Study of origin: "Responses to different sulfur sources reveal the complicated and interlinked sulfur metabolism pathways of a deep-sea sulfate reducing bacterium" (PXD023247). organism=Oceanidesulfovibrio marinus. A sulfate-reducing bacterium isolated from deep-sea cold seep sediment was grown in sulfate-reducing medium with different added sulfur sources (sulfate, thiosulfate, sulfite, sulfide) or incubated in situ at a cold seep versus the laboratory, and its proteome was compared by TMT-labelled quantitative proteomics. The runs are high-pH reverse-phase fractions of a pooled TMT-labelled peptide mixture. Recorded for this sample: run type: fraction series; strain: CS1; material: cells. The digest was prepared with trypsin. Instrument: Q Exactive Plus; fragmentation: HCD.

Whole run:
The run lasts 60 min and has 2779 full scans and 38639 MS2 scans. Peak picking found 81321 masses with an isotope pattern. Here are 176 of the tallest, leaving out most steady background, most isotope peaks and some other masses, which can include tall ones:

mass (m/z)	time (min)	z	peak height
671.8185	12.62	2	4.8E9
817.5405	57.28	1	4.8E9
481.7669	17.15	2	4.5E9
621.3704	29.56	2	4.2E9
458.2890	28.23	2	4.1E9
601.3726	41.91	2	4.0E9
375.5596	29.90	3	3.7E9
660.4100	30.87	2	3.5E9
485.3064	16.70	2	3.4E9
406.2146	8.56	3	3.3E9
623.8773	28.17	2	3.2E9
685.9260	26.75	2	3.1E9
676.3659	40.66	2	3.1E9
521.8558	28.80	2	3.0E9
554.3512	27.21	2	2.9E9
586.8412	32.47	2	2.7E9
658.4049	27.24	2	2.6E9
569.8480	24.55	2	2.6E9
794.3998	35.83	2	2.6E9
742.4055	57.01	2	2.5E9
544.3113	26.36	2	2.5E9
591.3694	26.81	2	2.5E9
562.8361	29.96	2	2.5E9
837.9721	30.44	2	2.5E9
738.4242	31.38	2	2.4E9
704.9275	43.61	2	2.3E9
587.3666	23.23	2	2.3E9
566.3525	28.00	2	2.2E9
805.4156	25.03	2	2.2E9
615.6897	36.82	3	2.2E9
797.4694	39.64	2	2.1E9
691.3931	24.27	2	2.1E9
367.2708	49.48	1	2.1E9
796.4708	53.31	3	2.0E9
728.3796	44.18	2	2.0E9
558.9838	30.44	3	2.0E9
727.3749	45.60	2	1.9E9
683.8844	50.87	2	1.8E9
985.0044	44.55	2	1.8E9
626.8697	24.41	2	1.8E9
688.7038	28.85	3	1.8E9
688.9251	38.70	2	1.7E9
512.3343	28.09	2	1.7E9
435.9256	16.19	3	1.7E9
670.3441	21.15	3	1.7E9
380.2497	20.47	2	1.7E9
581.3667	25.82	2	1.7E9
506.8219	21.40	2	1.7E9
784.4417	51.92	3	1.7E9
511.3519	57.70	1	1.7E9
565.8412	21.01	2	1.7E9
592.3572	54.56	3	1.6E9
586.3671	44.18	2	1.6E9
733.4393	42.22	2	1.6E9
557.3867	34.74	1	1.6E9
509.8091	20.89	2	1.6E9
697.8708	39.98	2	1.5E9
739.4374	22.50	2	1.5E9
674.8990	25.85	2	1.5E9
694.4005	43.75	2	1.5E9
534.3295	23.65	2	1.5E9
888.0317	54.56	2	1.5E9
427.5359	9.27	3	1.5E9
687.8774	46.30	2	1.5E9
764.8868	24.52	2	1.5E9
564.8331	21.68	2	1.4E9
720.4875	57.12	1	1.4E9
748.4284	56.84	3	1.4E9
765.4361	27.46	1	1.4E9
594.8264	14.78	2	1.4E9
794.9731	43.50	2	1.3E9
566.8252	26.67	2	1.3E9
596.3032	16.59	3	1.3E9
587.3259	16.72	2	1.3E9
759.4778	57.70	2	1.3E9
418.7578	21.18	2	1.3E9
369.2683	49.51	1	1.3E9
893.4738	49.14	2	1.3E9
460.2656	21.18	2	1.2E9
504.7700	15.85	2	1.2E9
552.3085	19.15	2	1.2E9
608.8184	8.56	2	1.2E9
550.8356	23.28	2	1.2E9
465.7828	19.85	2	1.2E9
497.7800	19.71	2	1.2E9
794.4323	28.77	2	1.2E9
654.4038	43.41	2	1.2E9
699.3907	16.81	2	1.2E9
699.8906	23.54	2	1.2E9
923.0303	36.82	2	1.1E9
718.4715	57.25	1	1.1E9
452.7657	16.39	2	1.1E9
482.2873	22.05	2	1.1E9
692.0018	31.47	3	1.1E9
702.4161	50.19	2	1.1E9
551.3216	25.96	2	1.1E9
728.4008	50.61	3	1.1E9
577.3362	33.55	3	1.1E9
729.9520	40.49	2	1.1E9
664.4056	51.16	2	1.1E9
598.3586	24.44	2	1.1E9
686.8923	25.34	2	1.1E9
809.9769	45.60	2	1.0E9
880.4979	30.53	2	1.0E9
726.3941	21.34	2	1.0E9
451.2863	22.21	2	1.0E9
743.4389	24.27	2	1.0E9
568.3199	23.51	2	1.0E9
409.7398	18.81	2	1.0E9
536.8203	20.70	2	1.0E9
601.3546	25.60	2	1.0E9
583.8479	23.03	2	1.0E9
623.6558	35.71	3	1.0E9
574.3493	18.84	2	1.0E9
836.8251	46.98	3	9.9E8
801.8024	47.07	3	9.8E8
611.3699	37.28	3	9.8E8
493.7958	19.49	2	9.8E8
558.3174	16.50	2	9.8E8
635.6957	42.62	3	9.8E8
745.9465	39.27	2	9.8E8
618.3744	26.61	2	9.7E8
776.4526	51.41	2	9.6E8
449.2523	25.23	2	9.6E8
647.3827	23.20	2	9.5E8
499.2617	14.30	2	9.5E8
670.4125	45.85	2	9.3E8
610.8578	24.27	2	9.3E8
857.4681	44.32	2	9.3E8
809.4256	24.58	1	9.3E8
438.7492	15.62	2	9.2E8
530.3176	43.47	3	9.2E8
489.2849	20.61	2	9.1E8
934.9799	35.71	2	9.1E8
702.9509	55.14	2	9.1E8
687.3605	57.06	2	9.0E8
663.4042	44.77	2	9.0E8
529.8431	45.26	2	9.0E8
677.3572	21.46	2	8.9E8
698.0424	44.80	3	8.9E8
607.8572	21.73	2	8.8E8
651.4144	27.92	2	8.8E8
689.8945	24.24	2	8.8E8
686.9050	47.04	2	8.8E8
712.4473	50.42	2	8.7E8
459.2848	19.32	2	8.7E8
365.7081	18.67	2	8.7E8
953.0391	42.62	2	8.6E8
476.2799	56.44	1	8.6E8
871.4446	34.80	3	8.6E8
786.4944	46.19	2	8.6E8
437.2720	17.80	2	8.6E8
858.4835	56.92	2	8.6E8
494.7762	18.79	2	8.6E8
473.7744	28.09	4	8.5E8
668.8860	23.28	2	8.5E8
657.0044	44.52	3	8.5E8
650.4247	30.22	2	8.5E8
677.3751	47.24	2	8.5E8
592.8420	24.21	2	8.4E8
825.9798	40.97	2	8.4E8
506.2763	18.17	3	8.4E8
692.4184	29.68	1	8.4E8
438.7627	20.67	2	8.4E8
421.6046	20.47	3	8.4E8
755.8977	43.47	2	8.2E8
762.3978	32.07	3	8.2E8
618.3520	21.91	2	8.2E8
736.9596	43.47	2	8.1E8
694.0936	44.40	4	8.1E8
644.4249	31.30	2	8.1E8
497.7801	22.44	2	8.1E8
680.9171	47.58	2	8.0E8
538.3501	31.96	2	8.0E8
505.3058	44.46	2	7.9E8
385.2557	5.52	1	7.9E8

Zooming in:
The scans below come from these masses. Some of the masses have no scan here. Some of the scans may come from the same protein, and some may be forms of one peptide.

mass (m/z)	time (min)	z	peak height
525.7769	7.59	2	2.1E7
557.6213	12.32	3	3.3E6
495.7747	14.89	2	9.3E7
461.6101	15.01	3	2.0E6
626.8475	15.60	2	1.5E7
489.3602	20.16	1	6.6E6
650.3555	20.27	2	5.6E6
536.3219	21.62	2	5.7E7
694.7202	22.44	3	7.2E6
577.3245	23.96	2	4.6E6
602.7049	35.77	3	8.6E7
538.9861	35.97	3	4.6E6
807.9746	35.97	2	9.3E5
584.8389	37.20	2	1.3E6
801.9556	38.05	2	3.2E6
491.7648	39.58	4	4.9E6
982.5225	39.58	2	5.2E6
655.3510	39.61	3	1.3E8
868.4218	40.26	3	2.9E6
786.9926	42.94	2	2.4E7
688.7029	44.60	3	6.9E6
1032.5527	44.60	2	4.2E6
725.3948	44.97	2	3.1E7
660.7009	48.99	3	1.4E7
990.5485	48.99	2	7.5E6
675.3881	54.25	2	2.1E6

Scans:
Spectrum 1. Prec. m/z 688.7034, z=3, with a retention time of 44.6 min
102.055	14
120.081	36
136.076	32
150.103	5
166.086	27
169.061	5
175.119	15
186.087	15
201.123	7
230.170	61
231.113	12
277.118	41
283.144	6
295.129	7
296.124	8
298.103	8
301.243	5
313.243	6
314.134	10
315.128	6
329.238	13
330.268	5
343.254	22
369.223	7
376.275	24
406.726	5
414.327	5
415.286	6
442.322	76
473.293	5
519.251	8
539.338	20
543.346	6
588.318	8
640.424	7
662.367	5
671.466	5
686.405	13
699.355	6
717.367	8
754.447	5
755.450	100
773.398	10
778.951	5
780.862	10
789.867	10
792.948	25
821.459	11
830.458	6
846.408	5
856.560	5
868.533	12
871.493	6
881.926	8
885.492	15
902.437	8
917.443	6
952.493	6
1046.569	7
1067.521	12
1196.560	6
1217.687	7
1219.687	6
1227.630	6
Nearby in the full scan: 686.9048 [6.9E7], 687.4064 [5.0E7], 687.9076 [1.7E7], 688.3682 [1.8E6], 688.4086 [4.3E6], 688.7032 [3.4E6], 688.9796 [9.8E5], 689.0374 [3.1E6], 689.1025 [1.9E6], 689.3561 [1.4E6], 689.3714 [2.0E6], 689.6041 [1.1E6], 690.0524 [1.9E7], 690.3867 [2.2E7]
Peaks accounted for: [(755.450, "b(5)"), (442.322, "b(2)"), (230.170, "tag ion"), (277.118, "y(2)-H2O"), (120.081, "imm(F)"), (166.086, "y(1)"), (792.948, "b(10) 2+"), (343.254, "b(1)"), (186.087, "internal-GQ"), (885.492, "b(12) 2+"), (102.055, "imm(E)"), (868.533, "b(6)"), (1067.521, "y(7)"), (821.459, "b(11) 2+"), (314.134, "internal-PTD"), (296.124, "internal-PTD-H2O"), (588.318, "internal-DDK[+229.1629]"), (640.424, "b(4)"), (295.129, "y(2)"), (315.128, "internal-GQE"), (415.286, "internal-K[+229.1629]G"), (1196.560, "y(8)"), (952.493, "y(6)"), (1227.630, "b(9)"), (543.346, "internal-K[+229.1629]GQ"), (414.327, "a(2)"), (473.293, "internal-DK[+229.1629]")]
Leading candidate: [+229.1629]-LVPTDIEDDK[+229.1629]GQEF (confident)

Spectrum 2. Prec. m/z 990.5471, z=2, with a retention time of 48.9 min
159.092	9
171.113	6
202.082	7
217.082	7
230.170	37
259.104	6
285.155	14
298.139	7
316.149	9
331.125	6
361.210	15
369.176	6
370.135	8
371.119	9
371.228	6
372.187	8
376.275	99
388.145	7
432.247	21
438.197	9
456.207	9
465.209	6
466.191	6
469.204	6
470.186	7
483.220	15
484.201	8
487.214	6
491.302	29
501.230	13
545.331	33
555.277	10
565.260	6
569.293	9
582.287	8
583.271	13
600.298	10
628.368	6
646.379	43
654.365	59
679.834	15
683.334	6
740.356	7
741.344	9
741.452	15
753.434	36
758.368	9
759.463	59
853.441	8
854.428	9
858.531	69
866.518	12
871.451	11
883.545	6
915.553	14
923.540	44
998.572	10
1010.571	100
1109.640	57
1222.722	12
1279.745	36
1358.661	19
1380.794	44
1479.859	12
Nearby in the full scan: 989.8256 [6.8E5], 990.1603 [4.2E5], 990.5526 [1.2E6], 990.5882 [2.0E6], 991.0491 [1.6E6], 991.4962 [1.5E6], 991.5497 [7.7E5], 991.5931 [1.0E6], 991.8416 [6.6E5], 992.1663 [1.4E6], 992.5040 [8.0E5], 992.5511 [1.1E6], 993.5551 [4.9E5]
Peaks accounted for: [(1010.571, "y(7)"), (376.275, "y(1)"), (654.365, "y(3)"), (1109.640, "y(8)"), (1380.794, "y(11)"), (923.540, "y(6)"), (230.170, "tag ion"), (1279.745, "y(10)"), (753.434, "y(4)"), (491.302, "y(2)"), (483.220, "b(5)-H2O"), (285.155, "b(3)"), (501.230, "b(5)"), (583.271, "b(6)-NH3"), (866.518, "y(5)"), (1222.722, "y(9)"), (1479.859, "y(12)"), (871.451, "b(9)"), (600.298, "b(6)"), (758.368, "b(8)"), (316.149, "internal-SEV"), (741.344, "b(8)-NH3"), (854.428, "b(9)-NH3"), (484.201, "b(5)-NH3"), (582.287, "b(6)-H2O"), (372.187, "b(4)"), (853.441, "b(9)-H2O"), (202.082, "internal-NS"), (298.139, "internal-SEV-H2O"), (217.082, "internal-SE"), (388.145, "internal-GNSE"), (740.356, "b(8)-H2O"), (331.125, "internal-NSE"), (371.228, "internal-VTGL"), (171.113, "b(2)"), (683.334, "b(7)-H2O"), (259.104, "internal-GNS")]
Leading candidate: LGNSEVTGLVSGLVYDK[+229.1629] (confident)

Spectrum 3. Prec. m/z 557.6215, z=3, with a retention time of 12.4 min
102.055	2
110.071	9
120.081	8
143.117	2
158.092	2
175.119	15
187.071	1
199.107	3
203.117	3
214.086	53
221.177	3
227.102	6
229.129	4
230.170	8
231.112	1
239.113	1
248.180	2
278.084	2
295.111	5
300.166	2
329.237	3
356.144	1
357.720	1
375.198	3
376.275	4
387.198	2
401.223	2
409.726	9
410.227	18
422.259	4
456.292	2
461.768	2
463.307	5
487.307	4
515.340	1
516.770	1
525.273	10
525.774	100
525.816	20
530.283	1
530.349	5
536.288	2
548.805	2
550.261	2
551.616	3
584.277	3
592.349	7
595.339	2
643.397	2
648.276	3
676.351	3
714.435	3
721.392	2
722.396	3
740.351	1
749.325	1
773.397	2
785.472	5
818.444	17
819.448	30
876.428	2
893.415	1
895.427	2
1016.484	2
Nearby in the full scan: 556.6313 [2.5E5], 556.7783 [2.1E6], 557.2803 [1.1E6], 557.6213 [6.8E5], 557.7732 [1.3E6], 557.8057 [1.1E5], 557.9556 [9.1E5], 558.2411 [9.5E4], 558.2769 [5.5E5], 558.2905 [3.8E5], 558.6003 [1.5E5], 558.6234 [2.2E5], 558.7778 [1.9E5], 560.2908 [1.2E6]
Peaks accounted for: [(175.119, "y(1)"), (110.071, "imm(H)"), (230.170, "tag ion"), (785.472, "b(6)"), (648.276, "y(5)"), (584.277, "y(5)-CH4SO"), (714.435, "b(5)"), (551.616, "parent-H2O 3+"), (643.397, "b(4)"), (158.092, "y(1)-NH3"), (536.288, "parent-CH4SO 3+"), (461.768, "b(7) 2+"), (515.340, "b(3)"), (749.325, "y(6)")]
Leading candidate: [+229.1629]-TALQAAHTPNM[+15.9949]DR (probable)

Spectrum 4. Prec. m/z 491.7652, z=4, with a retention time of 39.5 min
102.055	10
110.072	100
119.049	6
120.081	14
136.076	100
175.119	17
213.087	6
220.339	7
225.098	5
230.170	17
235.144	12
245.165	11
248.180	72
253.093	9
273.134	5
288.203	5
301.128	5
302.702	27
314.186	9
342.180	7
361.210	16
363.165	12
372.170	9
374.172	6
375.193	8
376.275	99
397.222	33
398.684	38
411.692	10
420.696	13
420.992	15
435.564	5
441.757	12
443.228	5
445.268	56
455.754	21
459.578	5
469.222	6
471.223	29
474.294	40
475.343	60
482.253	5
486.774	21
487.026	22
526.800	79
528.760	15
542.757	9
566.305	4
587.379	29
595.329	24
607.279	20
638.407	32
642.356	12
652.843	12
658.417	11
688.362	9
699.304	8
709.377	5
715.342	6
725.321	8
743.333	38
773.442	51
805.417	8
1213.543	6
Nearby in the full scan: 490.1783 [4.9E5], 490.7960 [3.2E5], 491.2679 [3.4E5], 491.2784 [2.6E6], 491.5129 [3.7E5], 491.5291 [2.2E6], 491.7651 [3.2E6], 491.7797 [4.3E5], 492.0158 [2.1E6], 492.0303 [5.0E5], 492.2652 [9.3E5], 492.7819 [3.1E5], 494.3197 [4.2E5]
Peaks accounted for: [(110.072, "imm(H)"), (136.076, "imm(Y)"), (376.275, "y(1)"), (475.343, "y(2)"), (743.333, "b(4)"), (638.407, "y(3)"), (471.223, "internal-PPFE"), (607.279, "b(8) 2+"), (230.170, "tag ion"), (120.081, "imm(F)"), (420.696, "b(5) 2+"), (363.165, "b(4)-H2O 2+"), (411.692, "b(5)-H2O 2+"), (102.055, "imm(E)"), (372.170, "b(4) 2+"), (542.757, "b(7) 2+"), (725.321, "b(4)-H2O"), (342.180, "internal-PPF"), (469.222, "b(6) 2+"), (374.172, "internal-PFE"), (1213.543, "b(8)"), (715.342, "a(4)"), (443.228, "internal-TPPF"), (482.253, "b(2)")]
Leading candidate: [+229.1629]-HDC[+57.0215]TPPFEIYVK[+229.1629] (confident)

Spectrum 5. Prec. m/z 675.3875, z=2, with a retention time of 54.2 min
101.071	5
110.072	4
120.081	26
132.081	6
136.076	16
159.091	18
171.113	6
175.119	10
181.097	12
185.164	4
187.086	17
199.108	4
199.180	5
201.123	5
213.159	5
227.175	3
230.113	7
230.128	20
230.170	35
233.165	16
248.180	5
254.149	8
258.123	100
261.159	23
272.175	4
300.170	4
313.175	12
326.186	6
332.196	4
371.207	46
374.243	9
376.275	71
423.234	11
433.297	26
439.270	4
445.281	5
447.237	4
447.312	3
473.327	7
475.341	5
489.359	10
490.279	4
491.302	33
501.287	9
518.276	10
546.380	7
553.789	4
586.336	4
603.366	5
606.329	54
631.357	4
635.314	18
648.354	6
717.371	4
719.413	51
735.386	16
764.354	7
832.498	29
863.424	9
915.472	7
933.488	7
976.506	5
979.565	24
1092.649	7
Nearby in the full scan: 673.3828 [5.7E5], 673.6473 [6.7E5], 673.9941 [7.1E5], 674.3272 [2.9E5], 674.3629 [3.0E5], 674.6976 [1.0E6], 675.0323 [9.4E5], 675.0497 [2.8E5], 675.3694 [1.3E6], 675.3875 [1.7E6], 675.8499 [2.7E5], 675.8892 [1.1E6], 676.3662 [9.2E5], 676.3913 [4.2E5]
Peaks accounted for: [(258.123, "b(2)"), (376.275, "y(1)"), (606.329, "y(3)"), (719.413, "y(4)"), (371.207, "b(3)"), (230.170, "tag ion"), (491.302, "y(2)"), (832.498, "y(5)"), (120.081, "imm(F)"), (979.565, "y(6)"), (261.159, "internal-LF"), (230.128, "a(2)"), (159.091, "imm(W)"), (233.165, "internal-LF-CO"), (518.276, "b(4)"), (374.243, "internal-LFL"), (1092.649, "y(7)"), (199.180, "internal-LI-CO"), (603.366, "a(5)"), (300.170, "internal-WL"), (490.279, "a(4)"), (447.237, "internal-WLF"), (631.357, "b(5)"), (272.175, "internal-WL-CO"), (227.175, "internal-LI")]
Leading candidate: AWLFLIDDK[+229.1629] (confident)

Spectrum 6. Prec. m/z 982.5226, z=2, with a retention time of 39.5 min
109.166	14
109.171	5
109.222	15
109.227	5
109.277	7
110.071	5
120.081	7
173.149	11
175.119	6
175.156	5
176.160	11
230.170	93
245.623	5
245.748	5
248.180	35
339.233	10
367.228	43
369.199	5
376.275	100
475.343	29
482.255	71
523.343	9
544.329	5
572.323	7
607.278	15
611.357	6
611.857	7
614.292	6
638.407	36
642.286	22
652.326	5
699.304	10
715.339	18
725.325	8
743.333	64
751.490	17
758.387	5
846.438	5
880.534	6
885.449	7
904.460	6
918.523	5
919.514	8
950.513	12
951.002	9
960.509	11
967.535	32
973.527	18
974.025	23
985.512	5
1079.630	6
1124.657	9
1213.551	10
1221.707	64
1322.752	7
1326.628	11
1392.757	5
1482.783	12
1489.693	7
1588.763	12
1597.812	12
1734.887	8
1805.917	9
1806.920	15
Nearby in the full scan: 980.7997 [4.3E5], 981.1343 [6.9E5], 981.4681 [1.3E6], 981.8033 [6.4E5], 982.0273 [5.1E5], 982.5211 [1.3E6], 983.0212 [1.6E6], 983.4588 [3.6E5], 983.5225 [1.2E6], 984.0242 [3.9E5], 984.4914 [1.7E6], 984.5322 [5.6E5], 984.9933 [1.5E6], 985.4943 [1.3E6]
The same neutral mass as scan 4, at another charge and at about the same time. The peaks in common include that scan's b(2), b(4), b(8), b(8) 2+, y(1), y(2) and y(3).
Peaks accounted for: [(376.275, "y(1)"), (230.170, "tag ion"), (482.255, "b(2)"), (743.333, "b(4)"), (1221.707, "y(8)"), (367.228, "b(1)"), (638.407, "y(3)"), (475.343, "y(2)"), (642.286, "b(3)"), (715.339, "a(4)"), (751.490, "y(4)"), (607.278, "b(8) 2+"), (1482.783, "y(10)"), (1588.763, "b(11)"), (1597.812, "y(11)"), (1326.628, "b(9)"), (1213.551, "b(8)"), (339.233, "a(1)"), (1124.657, "y(7)"), (725.325, "b(4)-H2O"), (1322.752, "y(9)"), (120.081, "imm(F)"), (611.857, "y(8) 2+ M+1"), (1489.693, "b(10)"), (614.292, "a(3)"), (611.357, "y(8) 2+"), (880.534, "y(5)"), (110.071, "imm(H)")]
Leading candidate: [+229.1629]-HDC[+57.0215]TPPFEIYVK[+229.1629] (confident)

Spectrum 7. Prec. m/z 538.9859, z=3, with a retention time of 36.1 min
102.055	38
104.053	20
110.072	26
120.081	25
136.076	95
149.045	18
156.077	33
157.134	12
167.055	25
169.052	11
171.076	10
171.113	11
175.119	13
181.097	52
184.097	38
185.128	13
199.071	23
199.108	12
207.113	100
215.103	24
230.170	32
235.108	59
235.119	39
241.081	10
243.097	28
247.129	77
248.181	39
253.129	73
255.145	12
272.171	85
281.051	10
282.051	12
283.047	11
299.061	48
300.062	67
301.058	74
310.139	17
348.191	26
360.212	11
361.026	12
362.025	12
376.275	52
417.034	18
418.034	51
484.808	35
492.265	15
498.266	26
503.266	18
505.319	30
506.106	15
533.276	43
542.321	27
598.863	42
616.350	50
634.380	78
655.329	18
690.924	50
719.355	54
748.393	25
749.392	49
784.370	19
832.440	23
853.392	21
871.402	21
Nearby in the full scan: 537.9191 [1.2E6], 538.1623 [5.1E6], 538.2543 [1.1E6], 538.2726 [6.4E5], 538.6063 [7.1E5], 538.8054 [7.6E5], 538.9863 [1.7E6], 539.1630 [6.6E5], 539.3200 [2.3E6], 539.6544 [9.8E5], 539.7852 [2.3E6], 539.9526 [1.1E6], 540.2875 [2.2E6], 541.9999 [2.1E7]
Peaks accounted for: [(207.113, "a(2)"), (136.076, "imm(Y)"), (272.171, "y(2)"), (634.380, "y(9) 2+"), (235.108, "b(2)"), (690.924, "y(10) 2+"), (598.863, "y(8) 2+"), (102.055, "imm(E)"), (484.808, "y(6) 2+"), (230.170, "tag ion"), (542.321, "y(7) 2+"), (498.266, "y(4)"), (348.191, "b(3)"), (175.119, "y(1)"), (255.145, "y(2)-NH3")]
Leading candidate: AYLALDLK[+229.1629]PEPR (confident)

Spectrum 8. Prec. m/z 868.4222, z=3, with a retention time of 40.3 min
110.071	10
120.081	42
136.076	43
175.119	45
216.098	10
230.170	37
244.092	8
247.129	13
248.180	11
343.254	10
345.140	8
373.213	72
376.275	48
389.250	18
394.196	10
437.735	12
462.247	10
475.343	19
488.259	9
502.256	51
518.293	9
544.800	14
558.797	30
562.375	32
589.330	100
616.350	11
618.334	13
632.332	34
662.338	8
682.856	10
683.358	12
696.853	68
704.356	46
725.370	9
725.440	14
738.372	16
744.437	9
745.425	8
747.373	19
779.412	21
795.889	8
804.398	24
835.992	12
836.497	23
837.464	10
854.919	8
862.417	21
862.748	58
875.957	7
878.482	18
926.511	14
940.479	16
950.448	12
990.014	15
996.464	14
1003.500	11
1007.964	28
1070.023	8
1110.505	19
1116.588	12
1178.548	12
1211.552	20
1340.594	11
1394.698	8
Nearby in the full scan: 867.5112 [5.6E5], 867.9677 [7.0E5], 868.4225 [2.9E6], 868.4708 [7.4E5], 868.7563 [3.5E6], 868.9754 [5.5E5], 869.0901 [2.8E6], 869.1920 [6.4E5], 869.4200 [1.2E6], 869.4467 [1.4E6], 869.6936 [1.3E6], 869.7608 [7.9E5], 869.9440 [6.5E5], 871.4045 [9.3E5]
Peaks accounted for: [(589.330, "y(5)"), (373.213, "b(4) 2+"), (696.853, "b(9) 2+"), (862.748, "parent-NH3 3+"), (502.256, "b(6) 2+"), (704.356, "y(6)"), (175.119, "y(1)"), (136.076, "imm(Y)"), (120.081, "imm(F)"), (230.170, "tag ion"), (632.332, "b(8) 2+"), (558.797, "b(7) 2+"), (1007.964, "b(14) 2+"), (804.398, "b(11) 2+"), (862.417, "parent-H2O 3+"), (1211.552, "y(10)"), (747.373, "b(10) 2+"), (1110.505, "y(9)"), (389.250, "y(3)"), (738.372, "b(10)-H2O 2+"), (996.464, "y(8)"), (950.448, "b(13) 2+"), (437.735, "b(5) 2+"), (1116.588, "b(7)"), (1340.594, "y(11)"), (1003.500, "b(6)"), (216.098, "internal-TN"), (518.293, "y(4)"), (795.889, "b(11)-NH3 2+"), (745.425, "b(4)"), (244.092, "internal-NE"), (345.140, "internal-ETN")]
Leading candidate: [+229.1629]-FRPDEEIFETNEYN[+0.9840]AETLR (confident)

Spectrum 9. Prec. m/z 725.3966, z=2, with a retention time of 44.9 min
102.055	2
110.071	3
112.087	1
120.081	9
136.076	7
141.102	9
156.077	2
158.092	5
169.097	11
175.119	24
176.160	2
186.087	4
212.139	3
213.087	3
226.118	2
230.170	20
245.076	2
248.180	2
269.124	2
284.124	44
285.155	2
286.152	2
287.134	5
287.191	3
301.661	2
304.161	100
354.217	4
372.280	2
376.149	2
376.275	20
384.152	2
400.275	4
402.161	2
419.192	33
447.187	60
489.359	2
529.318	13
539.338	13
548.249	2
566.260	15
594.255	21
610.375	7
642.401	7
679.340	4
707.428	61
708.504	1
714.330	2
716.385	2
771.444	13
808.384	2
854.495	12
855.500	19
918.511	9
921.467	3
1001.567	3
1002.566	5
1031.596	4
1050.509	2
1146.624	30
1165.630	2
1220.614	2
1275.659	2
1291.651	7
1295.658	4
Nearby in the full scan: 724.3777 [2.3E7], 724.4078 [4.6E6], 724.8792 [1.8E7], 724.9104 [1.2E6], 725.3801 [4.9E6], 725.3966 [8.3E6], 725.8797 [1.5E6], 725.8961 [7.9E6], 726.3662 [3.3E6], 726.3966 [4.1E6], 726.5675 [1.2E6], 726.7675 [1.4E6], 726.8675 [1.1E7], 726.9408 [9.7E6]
Peaks accounted for: [(304.161, "y(2)"), (419.192, "y(3)"), (1146.624, "b(8)"), (175.119, "y(1)"), (230.170, "tag ion"), (529.318, "b(3)"), (771.444, "b(5)"), (918.511, "b(6)"), (120.081, "imm(F)"), (642.401, "b(4)"), (287.134, "y(2)-NH3"), (158.092, "y(1)-NH3"), (400.275, "b(2)"), (679.340, "y(5)"), (1031.596, "b(7)"), (287.191, "b(1)"), (921.467, "y(7)"), (1275.659, "b(9)"), (716.385, "parent-H2O 2+"), (372.280, "a(2)"), (808.384, "y(6)"), (286.152, "y(2)-H2O"), (1050.509, "y(8)"), (402.161, "y(3)-NH3"), (245.076, "internal-DE"), (102.055, "imm(E)"), (112.087, "imm(R-NH3)")]
Leading candidate: [+229.1629]-GLEIEFIDER (confident)

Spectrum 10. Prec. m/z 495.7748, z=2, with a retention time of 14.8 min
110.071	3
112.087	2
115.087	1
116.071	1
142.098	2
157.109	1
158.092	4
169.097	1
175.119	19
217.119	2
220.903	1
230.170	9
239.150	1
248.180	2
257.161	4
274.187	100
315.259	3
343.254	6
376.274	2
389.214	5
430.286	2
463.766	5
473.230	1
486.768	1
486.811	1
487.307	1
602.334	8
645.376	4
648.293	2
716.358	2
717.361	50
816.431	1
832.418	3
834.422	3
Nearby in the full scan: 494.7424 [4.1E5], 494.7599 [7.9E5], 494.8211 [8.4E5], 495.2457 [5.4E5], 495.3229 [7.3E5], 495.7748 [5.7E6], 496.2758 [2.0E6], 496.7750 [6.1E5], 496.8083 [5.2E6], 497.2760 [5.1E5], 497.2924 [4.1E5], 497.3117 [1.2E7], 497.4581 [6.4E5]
Peaks accounted for: [(274.187, "y(2)"), (717.361, "b(5)"), (175.119, "y(1)"), (230.170, "tag ion"), (602.334, "b(4)"), (343.254, "b(1)"), (389.214, "y(3)"), (158.092, "y(1)-NH3"), (257.161, "y(2)-NH3"), (315.259, "a(1)"), (430.286, "b(2)"), (648.293, "y(6)"), (112.087, "imm(R-NH3)"), (487.307, "b(3)"), (816.431, "b(6)"), (157.109, "y(1)-H2O"), (486.768, "parent-H2O 2+")]
Leading candidate: [+229.1629]-LSGDDVR (confident)

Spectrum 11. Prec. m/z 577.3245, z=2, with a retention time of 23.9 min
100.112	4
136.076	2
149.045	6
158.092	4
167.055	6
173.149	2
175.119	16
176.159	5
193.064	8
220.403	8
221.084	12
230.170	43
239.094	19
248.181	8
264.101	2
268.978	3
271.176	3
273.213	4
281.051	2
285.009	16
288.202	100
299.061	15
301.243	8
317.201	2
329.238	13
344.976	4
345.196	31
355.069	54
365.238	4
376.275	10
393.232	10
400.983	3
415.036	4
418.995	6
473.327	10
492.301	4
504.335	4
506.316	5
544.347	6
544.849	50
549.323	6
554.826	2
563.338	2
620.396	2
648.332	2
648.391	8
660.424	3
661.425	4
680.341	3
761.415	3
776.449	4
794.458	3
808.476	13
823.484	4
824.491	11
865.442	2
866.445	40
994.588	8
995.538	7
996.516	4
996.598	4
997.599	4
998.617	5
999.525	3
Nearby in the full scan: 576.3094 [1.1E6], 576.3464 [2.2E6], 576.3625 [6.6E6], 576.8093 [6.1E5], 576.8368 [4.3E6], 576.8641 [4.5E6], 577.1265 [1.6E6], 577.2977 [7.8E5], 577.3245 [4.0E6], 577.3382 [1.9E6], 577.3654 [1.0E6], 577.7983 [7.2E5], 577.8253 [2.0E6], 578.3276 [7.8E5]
Peaks accounted for: [(288.202, "y(2)"), (230.170, "tag ion"), (866.445, "b(6)"), (175.119, "y(1)"), (393.232, "b(1)"), (506.316, "b(2)"), (365.238, "a(1)"), (158.092, "y(1)-NH3"), (271.176, "y(2)-NH3"), (761.415, "y(7)"), (136.076, "imm(Y)"), (563.338, "b(3)"), (648.332, "y(6)")]
Leading candidate: [+229.1629]-YIGSTDIR (probable)

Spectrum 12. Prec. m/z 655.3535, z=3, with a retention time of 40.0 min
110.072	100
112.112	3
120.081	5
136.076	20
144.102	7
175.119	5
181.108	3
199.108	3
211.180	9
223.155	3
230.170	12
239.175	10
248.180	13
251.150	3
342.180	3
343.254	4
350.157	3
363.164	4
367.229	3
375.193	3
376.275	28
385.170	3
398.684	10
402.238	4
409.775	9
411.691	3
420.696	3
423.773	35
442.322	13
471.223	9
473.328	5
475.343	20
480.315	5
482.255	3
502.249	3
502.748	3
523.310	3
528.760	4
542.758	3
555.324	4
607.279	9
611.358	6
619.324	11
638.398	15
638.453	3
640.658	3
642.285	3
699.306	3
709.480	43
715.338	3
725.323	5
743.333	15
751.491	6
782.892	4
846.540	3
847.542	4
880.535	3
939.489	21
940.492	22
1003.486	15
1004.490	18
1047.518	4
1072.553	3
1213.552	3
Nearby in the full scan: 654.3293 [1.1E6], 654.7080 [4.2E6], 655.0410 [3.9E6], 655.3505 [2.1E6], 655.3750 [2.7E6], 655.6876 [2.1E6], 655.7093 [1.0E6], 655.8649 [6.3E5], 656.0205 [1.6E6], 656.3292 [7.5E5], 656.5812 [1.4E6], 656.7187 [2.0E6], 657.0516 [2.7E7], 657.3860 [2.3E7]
The same neutral mass as scan 4, at another charge and at about the same time. Recurring here: scan 4's b(2), b(4), b(5) 2+, b(7) 2+, b(8), b(8) 2+, y(1) and y(2).
Peaks accounted for: [(110.072, "imm(H)"), (376.275, "y(1)"), (475.343, "y(2)"), (136.076, "imm(Y)"), (743.333, "b(4)"), (230.170, "tag ion"), (471.223, "internal-PPFE"), (607.279, "b(8) 2+"), (611.358, "y(8) 2+"), (751.491, "y(4)"), (120.081, "imm(F)"), (725.323, "b(4)-H2O"), (363.164, "b(4)-H2O 2+"), (482.255, "b(2)"), (542.758, "b(7) 2+"), (715.338, "a(4)"), (642.285, "b(3)"), (1213.552, "b(8)"), (420.696, "b(5) 2+"), (880.535, "y(5)"), (367.229, "b(1)"), (411.691, "b(5)-H2O 2+"), (342.180, "internal-PPF"), (199.108, "internal-TP")]
Leading candidate: [+229.1629]-HDC[+57.0215]TPPFEIYVK[+229.1629] (confident)
Likely interfering peptide: [+229.1629]-LVPVAHLPTGEPIM[+15.9949]SR (3+, m/z 654.71): y(1) 175.119, b(2) 442.322, y(5) 619.324, b(5) 709.480, b(6) 846.540, y(9) 1003.486

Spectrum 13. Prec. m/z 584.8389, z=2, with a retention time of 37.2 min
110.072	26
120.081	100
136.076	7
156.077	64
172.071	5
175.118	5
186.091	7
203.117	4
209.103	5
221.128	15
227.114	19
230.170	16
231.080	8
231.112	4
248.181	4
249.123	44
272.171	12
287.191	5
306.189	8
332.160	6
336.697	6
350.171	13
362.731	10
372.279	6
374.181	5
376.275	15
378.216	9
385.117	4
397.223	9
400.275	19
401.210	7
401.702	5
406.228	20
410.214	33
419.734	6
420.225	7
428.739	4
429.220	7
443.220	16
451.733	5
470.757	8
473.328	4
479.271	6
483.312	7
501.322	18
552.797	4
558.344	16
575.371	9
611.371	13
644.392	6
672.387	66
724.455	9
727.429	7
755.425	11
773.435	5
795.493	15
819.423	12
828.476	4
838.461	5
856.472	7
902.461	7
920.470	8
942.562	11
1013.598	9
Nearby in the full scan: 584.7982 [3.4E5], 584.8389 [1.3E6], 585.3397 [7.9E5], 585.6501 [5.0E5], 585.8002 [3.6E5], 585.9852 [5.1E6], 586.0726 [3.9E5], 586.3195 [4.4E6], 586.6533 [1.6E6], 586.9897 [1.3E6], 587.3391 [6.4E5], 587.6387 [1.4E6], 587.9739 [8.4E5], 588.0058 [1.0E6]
Peaks accounted for: [(120.081, "imm(F)"), (156.077, "y(1)"), (110.072, "imm(H)"), (227.114, "y(2)"), (230.170, "tag ion"), (795.493, "b(6)"), (611.371, "b(4)"), (942.562, "b(7)"), (1013.598, "b(8)"), (724.455, "b(5)"), (483.312, "b(3)"), (287.191, "b(1)"), (209.103, "y(2)-H2O"), (374.181, "y(3)")]
Leading candidate: [+229.1629]-GPVQLAFAH (confident)

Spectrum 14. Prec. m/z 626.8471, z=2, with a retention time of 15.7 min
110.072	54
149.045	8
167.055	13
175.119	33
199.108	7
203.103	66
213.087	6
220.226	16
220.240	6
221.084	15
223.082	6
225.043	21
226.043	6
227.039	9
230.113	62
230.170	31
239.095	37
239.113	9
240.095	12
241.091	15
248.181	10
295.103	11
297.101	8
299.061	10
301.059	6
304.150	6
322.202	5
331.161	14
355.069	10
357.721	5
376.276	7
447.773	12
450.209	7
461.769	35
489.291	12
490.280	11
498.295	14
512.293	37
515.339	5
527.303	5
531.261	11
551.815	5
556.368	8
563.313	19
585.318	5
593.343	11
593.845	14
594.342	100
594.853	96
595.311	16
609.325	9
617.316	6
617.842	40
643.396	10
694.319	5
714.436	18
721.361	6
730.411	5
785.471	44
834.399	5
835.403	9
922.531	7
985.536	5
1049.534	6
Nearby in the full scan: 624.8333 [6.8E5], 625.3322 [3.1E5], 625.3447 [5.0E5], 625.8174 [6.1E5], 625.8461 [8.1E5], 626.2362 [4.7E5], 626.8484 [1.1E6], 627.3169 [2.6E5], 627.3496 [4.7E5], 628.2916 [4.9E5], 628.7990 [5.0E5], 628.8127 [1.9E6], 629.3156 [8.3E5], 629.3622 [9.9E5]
Relative to scan 3, this peptide measures about 418.16 Da lighter. Shared peaks include that scan's b(3), b(4), b(5), b(6) and b(7) 2+. Shifted by that mass: scan 3's y(5) to 230.113 (y(2) here), y(6) to 331.161 (y(3) here).
Peaks accounted for: [(230.113, "y(2)"), (110.072, "imm(H)"), (785.471, "b(6)"), (617.842, "parent-H2O 2+"), (512.293, "b(8) 2+"), (461.769, "b(7) 2+"), (230.170, "tag ion"), (714.436, "b(5)"), (331.161, "y(3)"), (643.396, "b(4)"), (922.531, "b(7)"), (450.209, "y(4)-H2O"), (213.087, "y(2)-NH3"), (515.339, "b(3)"), (551.815, "b(9)-H2O 2+")]
Leading candidate: [+229.1629]-TALQAAHTPN (confident)

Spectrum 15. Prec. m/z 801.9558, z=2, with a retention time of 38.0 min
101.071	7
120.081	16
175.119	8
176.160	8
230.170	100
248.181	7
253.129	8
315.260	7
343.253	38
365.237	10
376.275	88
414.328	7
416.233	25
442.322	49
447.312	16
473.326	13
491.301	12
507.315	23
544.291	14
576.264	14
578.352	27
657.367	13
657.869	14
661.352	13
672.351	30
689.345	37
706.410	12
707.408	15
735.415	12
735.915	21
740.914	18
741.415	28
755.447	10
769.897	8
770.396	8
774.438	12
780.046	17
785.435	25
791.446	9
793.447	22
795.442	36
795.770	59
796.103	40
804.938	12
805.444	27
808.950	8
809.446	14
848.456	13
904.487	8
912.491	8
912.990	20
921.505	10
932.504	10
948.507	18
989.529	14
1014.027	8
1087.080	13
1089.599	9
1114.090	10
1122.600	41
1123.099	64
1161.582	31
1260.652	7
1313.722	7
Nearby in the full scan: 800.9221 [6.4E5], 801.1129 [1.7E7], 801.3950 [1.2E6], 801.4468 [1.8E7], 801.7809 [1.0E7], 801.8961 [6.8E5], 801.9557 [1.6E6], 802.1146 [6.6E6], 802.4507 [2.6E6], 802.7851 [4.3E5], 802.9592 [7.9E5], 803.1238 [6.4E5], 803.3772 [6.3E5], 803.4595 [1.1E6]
Relative to scan 1, the neutral mass is about 461.19 Da lighter. Shared peaks include scan 1's b(1), b(2) and b(5). Shifted by that mass: that scan's y(6) to 491.301 (y(2) here).
Peaks accounted for: [(230.170, "tag ion"), (376.275, "y(1)"), (442.322, "b(2)"), (343.253, "b(1)"), (1161.582, "y(8)"), (848.456, "y(5)"), (491.301, "y(2)"), (755.447, "b(5)"), (315.260, "a(1)"), (1260.652, "y(9)"), (414.328, "a(2)")]
Leading candidate: [+229.1629]-LVPTDIEDDK[+229.1629] (likely)

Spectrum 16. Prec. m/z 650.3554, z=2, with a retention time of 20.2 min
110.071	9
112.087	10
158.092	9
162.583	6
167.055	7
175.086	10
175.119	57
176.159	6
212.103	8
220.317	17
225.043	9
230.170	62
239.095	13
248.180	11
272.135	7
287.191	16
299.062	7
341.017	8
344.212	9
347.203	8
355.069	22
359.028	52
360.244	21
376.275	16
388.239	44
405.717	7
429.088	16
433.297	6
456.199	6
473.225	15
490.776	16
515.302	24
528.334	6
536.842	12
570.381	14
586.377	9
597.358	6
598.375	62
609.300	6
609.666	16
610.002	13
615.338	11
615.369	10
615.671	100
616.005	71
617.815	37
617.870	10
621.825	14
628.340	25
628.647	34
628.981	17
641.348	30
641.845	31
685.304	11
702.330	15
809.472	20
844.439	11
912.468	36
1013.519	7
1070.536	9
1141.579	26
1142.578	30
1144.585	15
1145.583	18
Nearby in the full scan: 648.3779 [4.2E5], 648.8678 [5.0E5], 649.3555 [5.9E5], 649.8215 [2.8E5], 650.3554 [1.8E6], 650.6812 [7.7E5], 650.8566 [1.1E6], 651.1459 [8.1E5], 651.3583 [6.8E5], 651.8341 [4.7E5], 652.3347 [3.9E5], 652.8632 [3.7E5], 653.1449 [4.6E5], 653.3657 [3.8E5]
Peaks accounted for: [(230.170, "tag ion"), (175.119, "y(1)"), (388.239, "b(2)"), (912.468, "b(6)"), (641.845, "parent-NH3 2+"), (641.348, "parent-H2O 2+"), (360.244, "a(2)"), (287.191, "b(1)"), (112.087, "imm(R-NH3)"), (158.092, "y(1)-NH3"), (1013.519, "y(8)")]
Leading candidate: [+229.1629]-GTDYVFRGR (probable)

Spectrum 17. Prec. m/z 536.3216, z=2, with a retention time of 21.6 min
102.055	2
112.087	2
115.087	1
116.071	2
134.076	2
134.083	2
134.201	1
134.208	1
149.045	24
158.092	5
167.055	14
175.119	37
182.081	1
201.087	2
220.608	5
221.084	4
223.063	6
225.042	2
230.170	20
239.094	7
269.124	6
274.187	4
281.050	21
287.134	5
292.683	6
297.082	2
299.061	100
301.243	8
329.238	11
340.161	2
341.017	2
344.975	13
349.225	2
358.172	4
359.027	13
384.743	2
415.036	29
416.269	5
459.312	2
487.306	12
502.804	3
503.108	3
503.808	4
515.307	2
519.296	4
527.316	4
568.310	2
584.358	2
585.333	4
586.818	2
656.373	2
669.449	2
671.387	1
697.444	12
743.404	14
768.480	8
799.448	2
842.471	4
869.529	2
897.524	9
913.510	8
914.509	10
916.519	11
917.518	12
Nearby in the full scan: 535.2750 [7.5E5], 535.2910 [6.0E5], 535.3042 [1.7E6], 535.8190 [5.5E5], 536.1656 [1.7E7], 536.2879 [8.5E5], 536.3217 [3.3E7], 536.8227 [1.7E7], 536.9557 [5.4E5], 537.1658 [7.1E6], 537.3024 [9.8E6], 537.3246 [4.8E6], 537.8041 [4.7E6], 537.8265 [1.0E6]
Peaks accounted for: [(175.119, "y(1)"), (230.170, "tag ion"), (743.404, "y(7)"), (697.444, "b(5)"), (487.306, "b(3)"), (329.238, "b(1)"), (897.524, "b(7)"), (301.243, "a(1)"), (768.480, "b(6)"), (416.269, "b(2)"), (158.092, "y(1)-NH3"), (287.134, "y(2)-NH3"), (358.172, "y(3)-NH3"), (527.316, "parent-H2O 2+"), (585.333, "y(5)"), (656.373, "y(6)"), (459.312, "a(3)"), (102.055, "imm(E)"), (568.310, "y(5)-NH3"), (669.449, "a(5)"), (112.087, "imm(R-NH3)"), (584.358, "b(4)"), (869.529, "a(7)")]
Leading candidate: [+229.1629]-VSAPLAER (confident)

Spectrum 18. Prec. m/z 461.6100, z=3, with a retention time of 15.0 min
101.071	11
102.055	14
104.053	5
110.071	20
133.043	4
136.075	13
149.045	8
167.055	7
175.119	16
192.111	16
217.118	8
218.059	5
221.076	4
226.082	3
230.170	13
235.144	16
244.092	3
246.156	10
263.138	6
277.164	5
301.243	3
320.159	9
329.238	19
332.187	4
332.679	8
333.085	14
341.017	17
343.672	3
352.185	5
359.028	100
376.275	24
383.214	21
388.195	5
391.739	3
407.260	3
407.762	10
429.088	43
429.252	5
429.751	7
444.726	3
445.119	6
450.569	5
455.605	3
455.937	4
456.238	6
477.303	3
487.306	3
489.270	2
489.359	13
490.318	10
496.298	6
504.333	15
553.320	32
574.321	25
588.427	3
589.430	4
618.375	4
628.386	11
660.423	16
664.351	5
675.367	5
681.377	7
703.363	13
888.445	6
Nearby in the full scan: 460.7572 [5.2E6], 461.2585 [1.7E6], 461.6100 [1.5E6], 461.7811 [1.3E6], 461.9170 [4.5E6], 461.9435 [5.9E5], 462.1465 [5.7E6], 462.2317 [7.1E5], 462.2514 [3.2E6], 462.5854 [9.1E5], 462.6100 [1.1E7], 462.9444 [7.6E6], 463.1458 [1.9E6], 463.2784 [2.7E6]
Peaks accounted for: [(376.275, "y(1)"), (110.071, "imm(H)"), (230.170, "tag ion"), (101.071, "imm(Q)"), (628.386, "b(4)"), (490.318, "y(2)"), (455.937, "parent-NH3 3+"), (618.375, "y(3)"), (455.605, "parent-H2O 3+")]
Leading candidate: [+229.1629]-AVLN[+0.9840]HQNK[+229.1629] (possible)

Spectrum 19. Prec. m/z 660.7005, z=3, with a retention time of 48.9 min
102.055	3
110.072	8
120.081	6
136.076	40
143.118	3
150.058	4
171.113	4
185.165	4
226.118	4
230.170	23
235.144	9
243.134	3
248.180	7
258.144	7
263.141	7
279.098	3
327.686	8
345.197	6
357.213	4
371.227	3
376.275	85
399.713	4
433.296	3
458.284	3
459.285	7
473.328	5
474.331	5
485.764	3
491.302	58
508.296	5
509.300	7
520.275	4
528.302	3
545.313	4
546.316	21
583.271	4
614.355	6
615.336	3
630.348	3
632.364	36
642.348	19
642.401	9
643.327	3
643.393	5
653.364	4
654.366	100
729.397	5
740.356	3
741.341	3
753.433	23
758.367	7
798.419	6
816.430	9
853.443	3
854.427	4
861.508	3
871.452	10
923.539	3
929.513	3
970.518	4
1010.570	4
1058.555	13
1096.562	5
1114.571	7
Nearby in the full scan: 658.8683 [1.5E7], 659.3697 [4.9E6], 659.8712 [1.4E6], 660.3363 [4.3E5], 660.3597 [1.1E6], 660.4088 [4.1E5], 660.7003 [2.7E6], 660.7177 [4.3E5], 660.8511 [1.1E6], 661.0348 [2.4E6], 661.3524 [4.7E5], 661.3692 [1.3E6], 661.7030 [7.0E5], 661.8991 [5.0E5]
The same neutral mass as scan 2, in a different charge state and at about the same time. The peaks in common include scan 2's b(8), b(9), y(1), y(2), y(3), y(4), y(6) and y(7).
Peaks accounted for: [(654.366, "y(3)"), (376.275, "y(1)"), (491.302, "y(2)"), (136.076, "imm(Y)"), (230.170, "tag ion"), (753.433, "y(4)"), (546.316, "y(8)-H2O 2+"), (871.452, "b(9)"), (235.144, "internal-VY-CO"), (327.686, "y(3) 2+"), (263.141, "internal-VY"), (758.367, "b(8)"), (258.144, "internal-VTG"), (1114.571, "b(12)"), (1096.562, "b(12)-H2O"), (171.113, "b(2)"), (583.271, "b(6)-NH3"), (854.427, "b(9)-NH3"), (1010.570, "y(7)"), (357.213, "internal-GLVS"), (970.518, "b(10)"), (143.118, "a(2)"), (102.055, "imm(E)"), (923.539, "y(6)"), (853.443, "b(9)-H2O"), (279.098, "internal-YD"), (741.341, "b(8)-NH3"), (740.356, "b(8)-H2O"), (371.227, "internal-VTGL")]
Leading candidate: LGNSEVTGLVSGLVYDK[+229.1629] (confident)

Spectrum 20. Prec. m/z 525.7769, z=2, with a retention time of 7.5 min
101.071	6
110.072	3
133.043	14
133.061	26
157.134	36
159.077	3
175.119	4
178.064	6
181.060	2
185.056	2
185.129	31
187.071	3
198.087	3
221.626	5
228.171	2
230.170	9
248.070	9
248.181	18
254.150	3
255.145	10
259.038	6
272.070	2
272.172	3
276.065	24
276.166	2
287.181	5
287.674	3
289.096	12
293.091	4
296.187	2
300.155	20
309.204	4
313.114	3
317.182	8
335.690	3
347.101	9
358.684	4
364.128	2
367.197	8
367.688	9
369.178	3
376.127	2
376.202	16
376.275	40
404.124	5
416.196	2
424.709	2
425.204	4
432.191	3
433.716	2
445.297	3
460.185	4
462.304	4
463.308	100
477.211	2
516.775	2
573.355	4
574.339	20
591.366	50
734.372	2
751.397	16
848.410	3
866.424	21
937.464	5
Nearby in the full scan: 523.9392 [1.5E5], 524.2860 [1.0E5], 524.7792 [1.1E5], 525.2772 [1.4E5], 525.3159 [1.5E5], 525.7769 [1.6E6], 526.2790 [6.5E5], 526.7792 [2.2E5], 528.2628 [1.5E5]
Peaks accounted for: [(463.308, "y(2)"), (591.366, "y(3)"), (376.275, "y(1)"), (157.134, "a(2)"), (185.129, "b(2)"), (276.065, "internal-DC[+57.0215]"), (866.424, "y(5)"), (300.155, "b(3)"), (574.339, "y(3)-NH3"), (751.397, "y(4)"), (376.202, "y(4) 2+"), (133.043, "imm(C(cam))"), (289.096, "internal-C[+57.0215]Q"), (248.070, "internal-DC[+57.0215]-CO"), (347.101, "internal-ADC[+57.0215]"), (367.688, "y(4)-NH3 2+"), (230.170, "tag ion"), (367.197, "y(4)-H2O 2+"), (101.071, "imm(Q)"), (404.124, "internal-DC[+57.0215]Q"), (937.464, "y(6)"), (425.204, "y(5)-NH3 2+"), (460.185, "b(4)"), (573.355, "y(3)-H2O"), (159.077, "internal-AD-CO"), (445.297, "y(2)-H2O"), (187.071, "internal-AD"), (432.191, "a(4)"), (848.410, "y(5)-H2O"), (734.372, "y(4)-NH3"), (376.127, "internal-C[+57.0215]QS"), (516.775, "parent-H2O 2+"), (433.716, "y(5) 2+"), (424.709, "y(5)-H2O 2+")]
Leading candidate: LADC[+57.0215]QSK[+229.1629] (confident)

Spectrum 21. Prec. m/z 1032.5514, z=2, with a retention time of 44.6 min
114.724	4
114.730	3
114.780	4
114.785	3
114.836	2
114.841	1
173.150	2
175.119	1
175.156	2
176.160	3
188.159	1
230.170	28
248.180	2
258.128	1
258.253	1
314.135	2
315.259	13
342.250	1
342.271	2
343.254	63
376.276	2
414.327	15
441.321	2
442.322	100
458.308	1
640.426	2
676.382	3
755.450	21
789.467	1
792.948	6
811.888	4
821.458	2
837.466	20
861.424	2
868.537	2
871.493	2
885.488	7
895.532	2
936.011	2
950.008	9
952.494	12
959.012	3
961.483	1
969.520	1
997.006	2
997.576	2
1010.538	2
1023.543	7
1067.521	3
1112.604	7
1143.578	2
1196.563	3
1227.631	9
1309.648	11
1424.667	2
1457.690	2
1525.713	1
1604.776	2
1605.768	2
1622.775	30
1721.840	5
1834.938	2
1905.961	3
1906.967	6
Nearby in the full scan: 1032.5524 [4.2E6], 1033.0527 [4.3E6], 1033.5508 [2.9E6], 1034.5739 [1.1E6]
Same neutral mass as scan 1, at another charge and at about the same time. The peaks in common include that scan's b(6), b(9), b(10) 2+, b(11) 2+, b(12) 2+, y(6), y(7) and y(8).
Peaks accounted for: [(442.322, "b(2)"), (343.254, "b(1)"), (1622.775, "y(12)"), (230.170, "tag ion"), (755.450, "b(5)"), (837.466, "y(5)"), (414.327, "a(2)"), (315.259, "a(1)"), (952.494, "y(6)"), (1309.648, "y(9)"), (950.008, "b(13) 2+"), (1227.631, "b(9)"), (1112.604, "b(8)"), (1023.543, "parent-H2O 2+"), (885.488, "b(12) 2+"), (792.948, "b(10) 2+"), (1721.840, "y(13)"), (811.888, "y(12) 2+"), (1067.521, "y(7)"), (1196.563, "y(8)"), (821.458, "b(11) 2+"), (1605.768, "y(12)-H2O M+1"), (997.576, "b(7)"), (868.537, "b(6)"), (640.426, "b(4)"), (861.424, "y(13) 2+"), (1604.776, "y(12)-H2O"), (314.135, "internal-PTD"), (1424.667, "y(10)"), (1525.713, "y(11)")]
Leading candidate: [+229.1629]-LVPTDIEDDK[+229.1629]GQEF (confident)

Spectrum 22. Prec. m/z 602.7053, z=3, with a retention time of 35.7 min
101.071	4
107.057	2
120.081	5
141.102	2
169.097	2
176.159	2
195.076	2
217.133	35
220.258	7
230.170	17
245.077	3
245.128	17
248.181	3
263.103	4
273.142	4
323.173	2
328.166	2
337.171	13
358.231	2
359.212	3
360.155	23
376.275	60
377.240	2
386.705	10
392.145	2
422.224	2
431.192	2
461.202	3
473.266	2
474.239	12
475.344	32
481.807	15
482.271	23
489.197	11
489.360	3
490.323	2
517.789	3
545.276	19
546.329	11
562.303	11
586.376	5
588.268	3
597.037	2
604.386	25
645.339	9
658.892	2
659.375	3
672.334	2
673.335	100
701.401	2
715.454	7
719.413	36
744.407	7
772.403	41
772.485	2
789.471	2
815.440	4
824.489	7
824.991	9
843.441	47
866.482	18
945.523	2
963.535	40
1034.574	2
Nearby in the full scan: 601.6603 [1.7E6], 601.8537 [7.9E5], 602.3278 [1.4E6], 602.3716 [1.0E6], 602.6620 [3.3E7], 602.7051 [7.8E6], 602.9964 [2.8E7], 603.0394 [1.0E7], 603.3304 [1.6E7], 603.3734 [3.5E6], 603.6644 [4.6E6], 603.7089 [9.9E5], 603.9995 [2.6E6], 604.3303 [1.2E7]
Peaks accounted for: [(376.275, "y(1)"), (230.170, "tag ion"), (481.807, "b(4) 2+"), (546.329, "b(5) 2+"), (715.454, "y(4)"), (120.081, "imm(F)"), (659.375, "b(7) 2+"), (489.360, "y(2)"), (658.892, "y(7) 2+"), (490.323, "b(2)"), (377.240, "b(1)"), (358.231, "y(4) 2+")]
Leading candidate: [+229.1629]-FIK[+229.1629]DEPELK[+229.1629] (probable)
Likely interfering peptide: [+229.1629]-EDAQVAPFDEVK[+229.1629] (3+, m/z 602.66): b(2) 474.239, y(2) 475.344, b(3) 545.276, y(3) 604.386, b(4) 673.335, y(4) 719.413, b(5) 772.403, b(6) 843.441, y(5) 866.482, y(6) 963.535, y(7) 1034.574

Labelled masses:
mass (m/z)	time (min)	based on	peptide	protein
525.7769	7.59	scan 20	LADC[+57.0215]QSK[+229.1629]	gyrB
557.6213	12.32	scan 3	[+229.1629]-TALQAAHTPNM[+15.9949]DR	Cofactor-independent phosphoglycerate mutase (A0A6M4XB28)
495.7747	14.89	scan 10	[+229.1629]-LSGDDVR	gyrB
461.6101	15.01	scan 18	[+229.1629]-AVLN[+0.9840]HQNK[+229.1629] (only a guess)	cas7c, if the peptide is right
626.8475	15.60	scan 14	[+229.1629]-TALQAAHTPN	Cofactor-independent phosphoglycerate mutase (A0A6M4XB28)
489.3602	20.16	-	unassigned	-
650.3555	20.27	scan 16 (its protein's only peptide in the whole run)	[+229.1629]-GTDYVFRGR	Uracil permease (A0A6P1ZGP3) (rests on one peptide)
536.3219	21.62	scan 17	[+229.1629]-VSAPLAER	cas7c
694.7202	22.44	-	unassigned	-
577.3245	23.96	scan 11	[+229.1629]-YIGSTDIR	gyrB
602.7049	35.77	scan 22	[+229.1629]-FIK[+229.1629]DEPELK[+229.1629]	gyrB
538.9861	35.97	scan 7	AYLALDLK[+229.1629]PEPR	cas7c
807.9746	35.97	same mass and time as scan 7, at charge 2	AYLALDLK[+229.1629]PEPR	cas7c
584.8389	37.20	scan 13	[+229.1629]-GPVQLAFAH	cas7c
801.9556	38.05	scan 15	[+229.1629]-LVPTDIEDDK[+229.1629] (uncertain)	gyrB, if the peptide is right
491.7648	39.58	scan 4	[+229.1629]-HDC[+57.0215]TPPFEIYVK[+229.1629]	cas7c
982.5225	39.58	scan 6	[+229.1629]-HDC[+57.0215]TPPFEIYVK[+229.1629]	cas7c
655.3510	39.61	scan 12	[+229.1629]-HDC[+57.0215]TPPFEIYVK[+229.1629]	cas7c
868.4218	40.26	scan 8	[+229.1629]-FRPDEEIFETNEYN[+0.9840]AETLR	gyrB
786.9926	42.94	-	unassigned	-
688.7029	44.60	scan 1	[+229.1629]-LVPTDIEDDK[+229.1629]GQEF	gyrB
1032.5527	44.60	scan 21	[+229.1629]-LVPTDIEDDK[+229.1629]GQEF	gyrB
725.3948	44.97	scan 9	[+229.1629]-GLEIEFIDER	gyrB
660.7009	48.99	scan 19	LGNSEVTGLVSGLVYDK[+229.1629]	gyrB
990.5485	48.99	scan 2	LGNSEVTGLVSGLVYDK[+229.1629]	gyrB
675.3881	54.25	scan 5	AWLFLIDDK[+229.1629]	gyrB

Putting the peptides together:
- Scans 1, 2, 5, 8, 9, 10, 11, 19, 20, 21 and 22: 9 peptides of DNA gyrase subunit B (gyrB, A0A6P1ZNB8). These scans cover residues 29-36, 171-189, 201-210, 310-316, 340-356, 407-413, 545-553, 616-629 and 653-661 of its 799 residues. Scan 15 may belong here too.
- Scans 3 and 14: 2 peptides of Cofactor-independent phosphoglycerate mutase (DQK91_00455, A0A6M4XB28). These scans cover residues 28-40 of its 411 residues.
- Scans 4, 6, 7, 12, 13 and 17: 4 peptides of Type I-C CRISPR-associated protein Cas7/Csd2 (cas7c, A0ABX6NI78). These scans cover residues 59-70, 82-93, 134-142 and 188-195 of its 288 residues. Scan 18 may belong here too.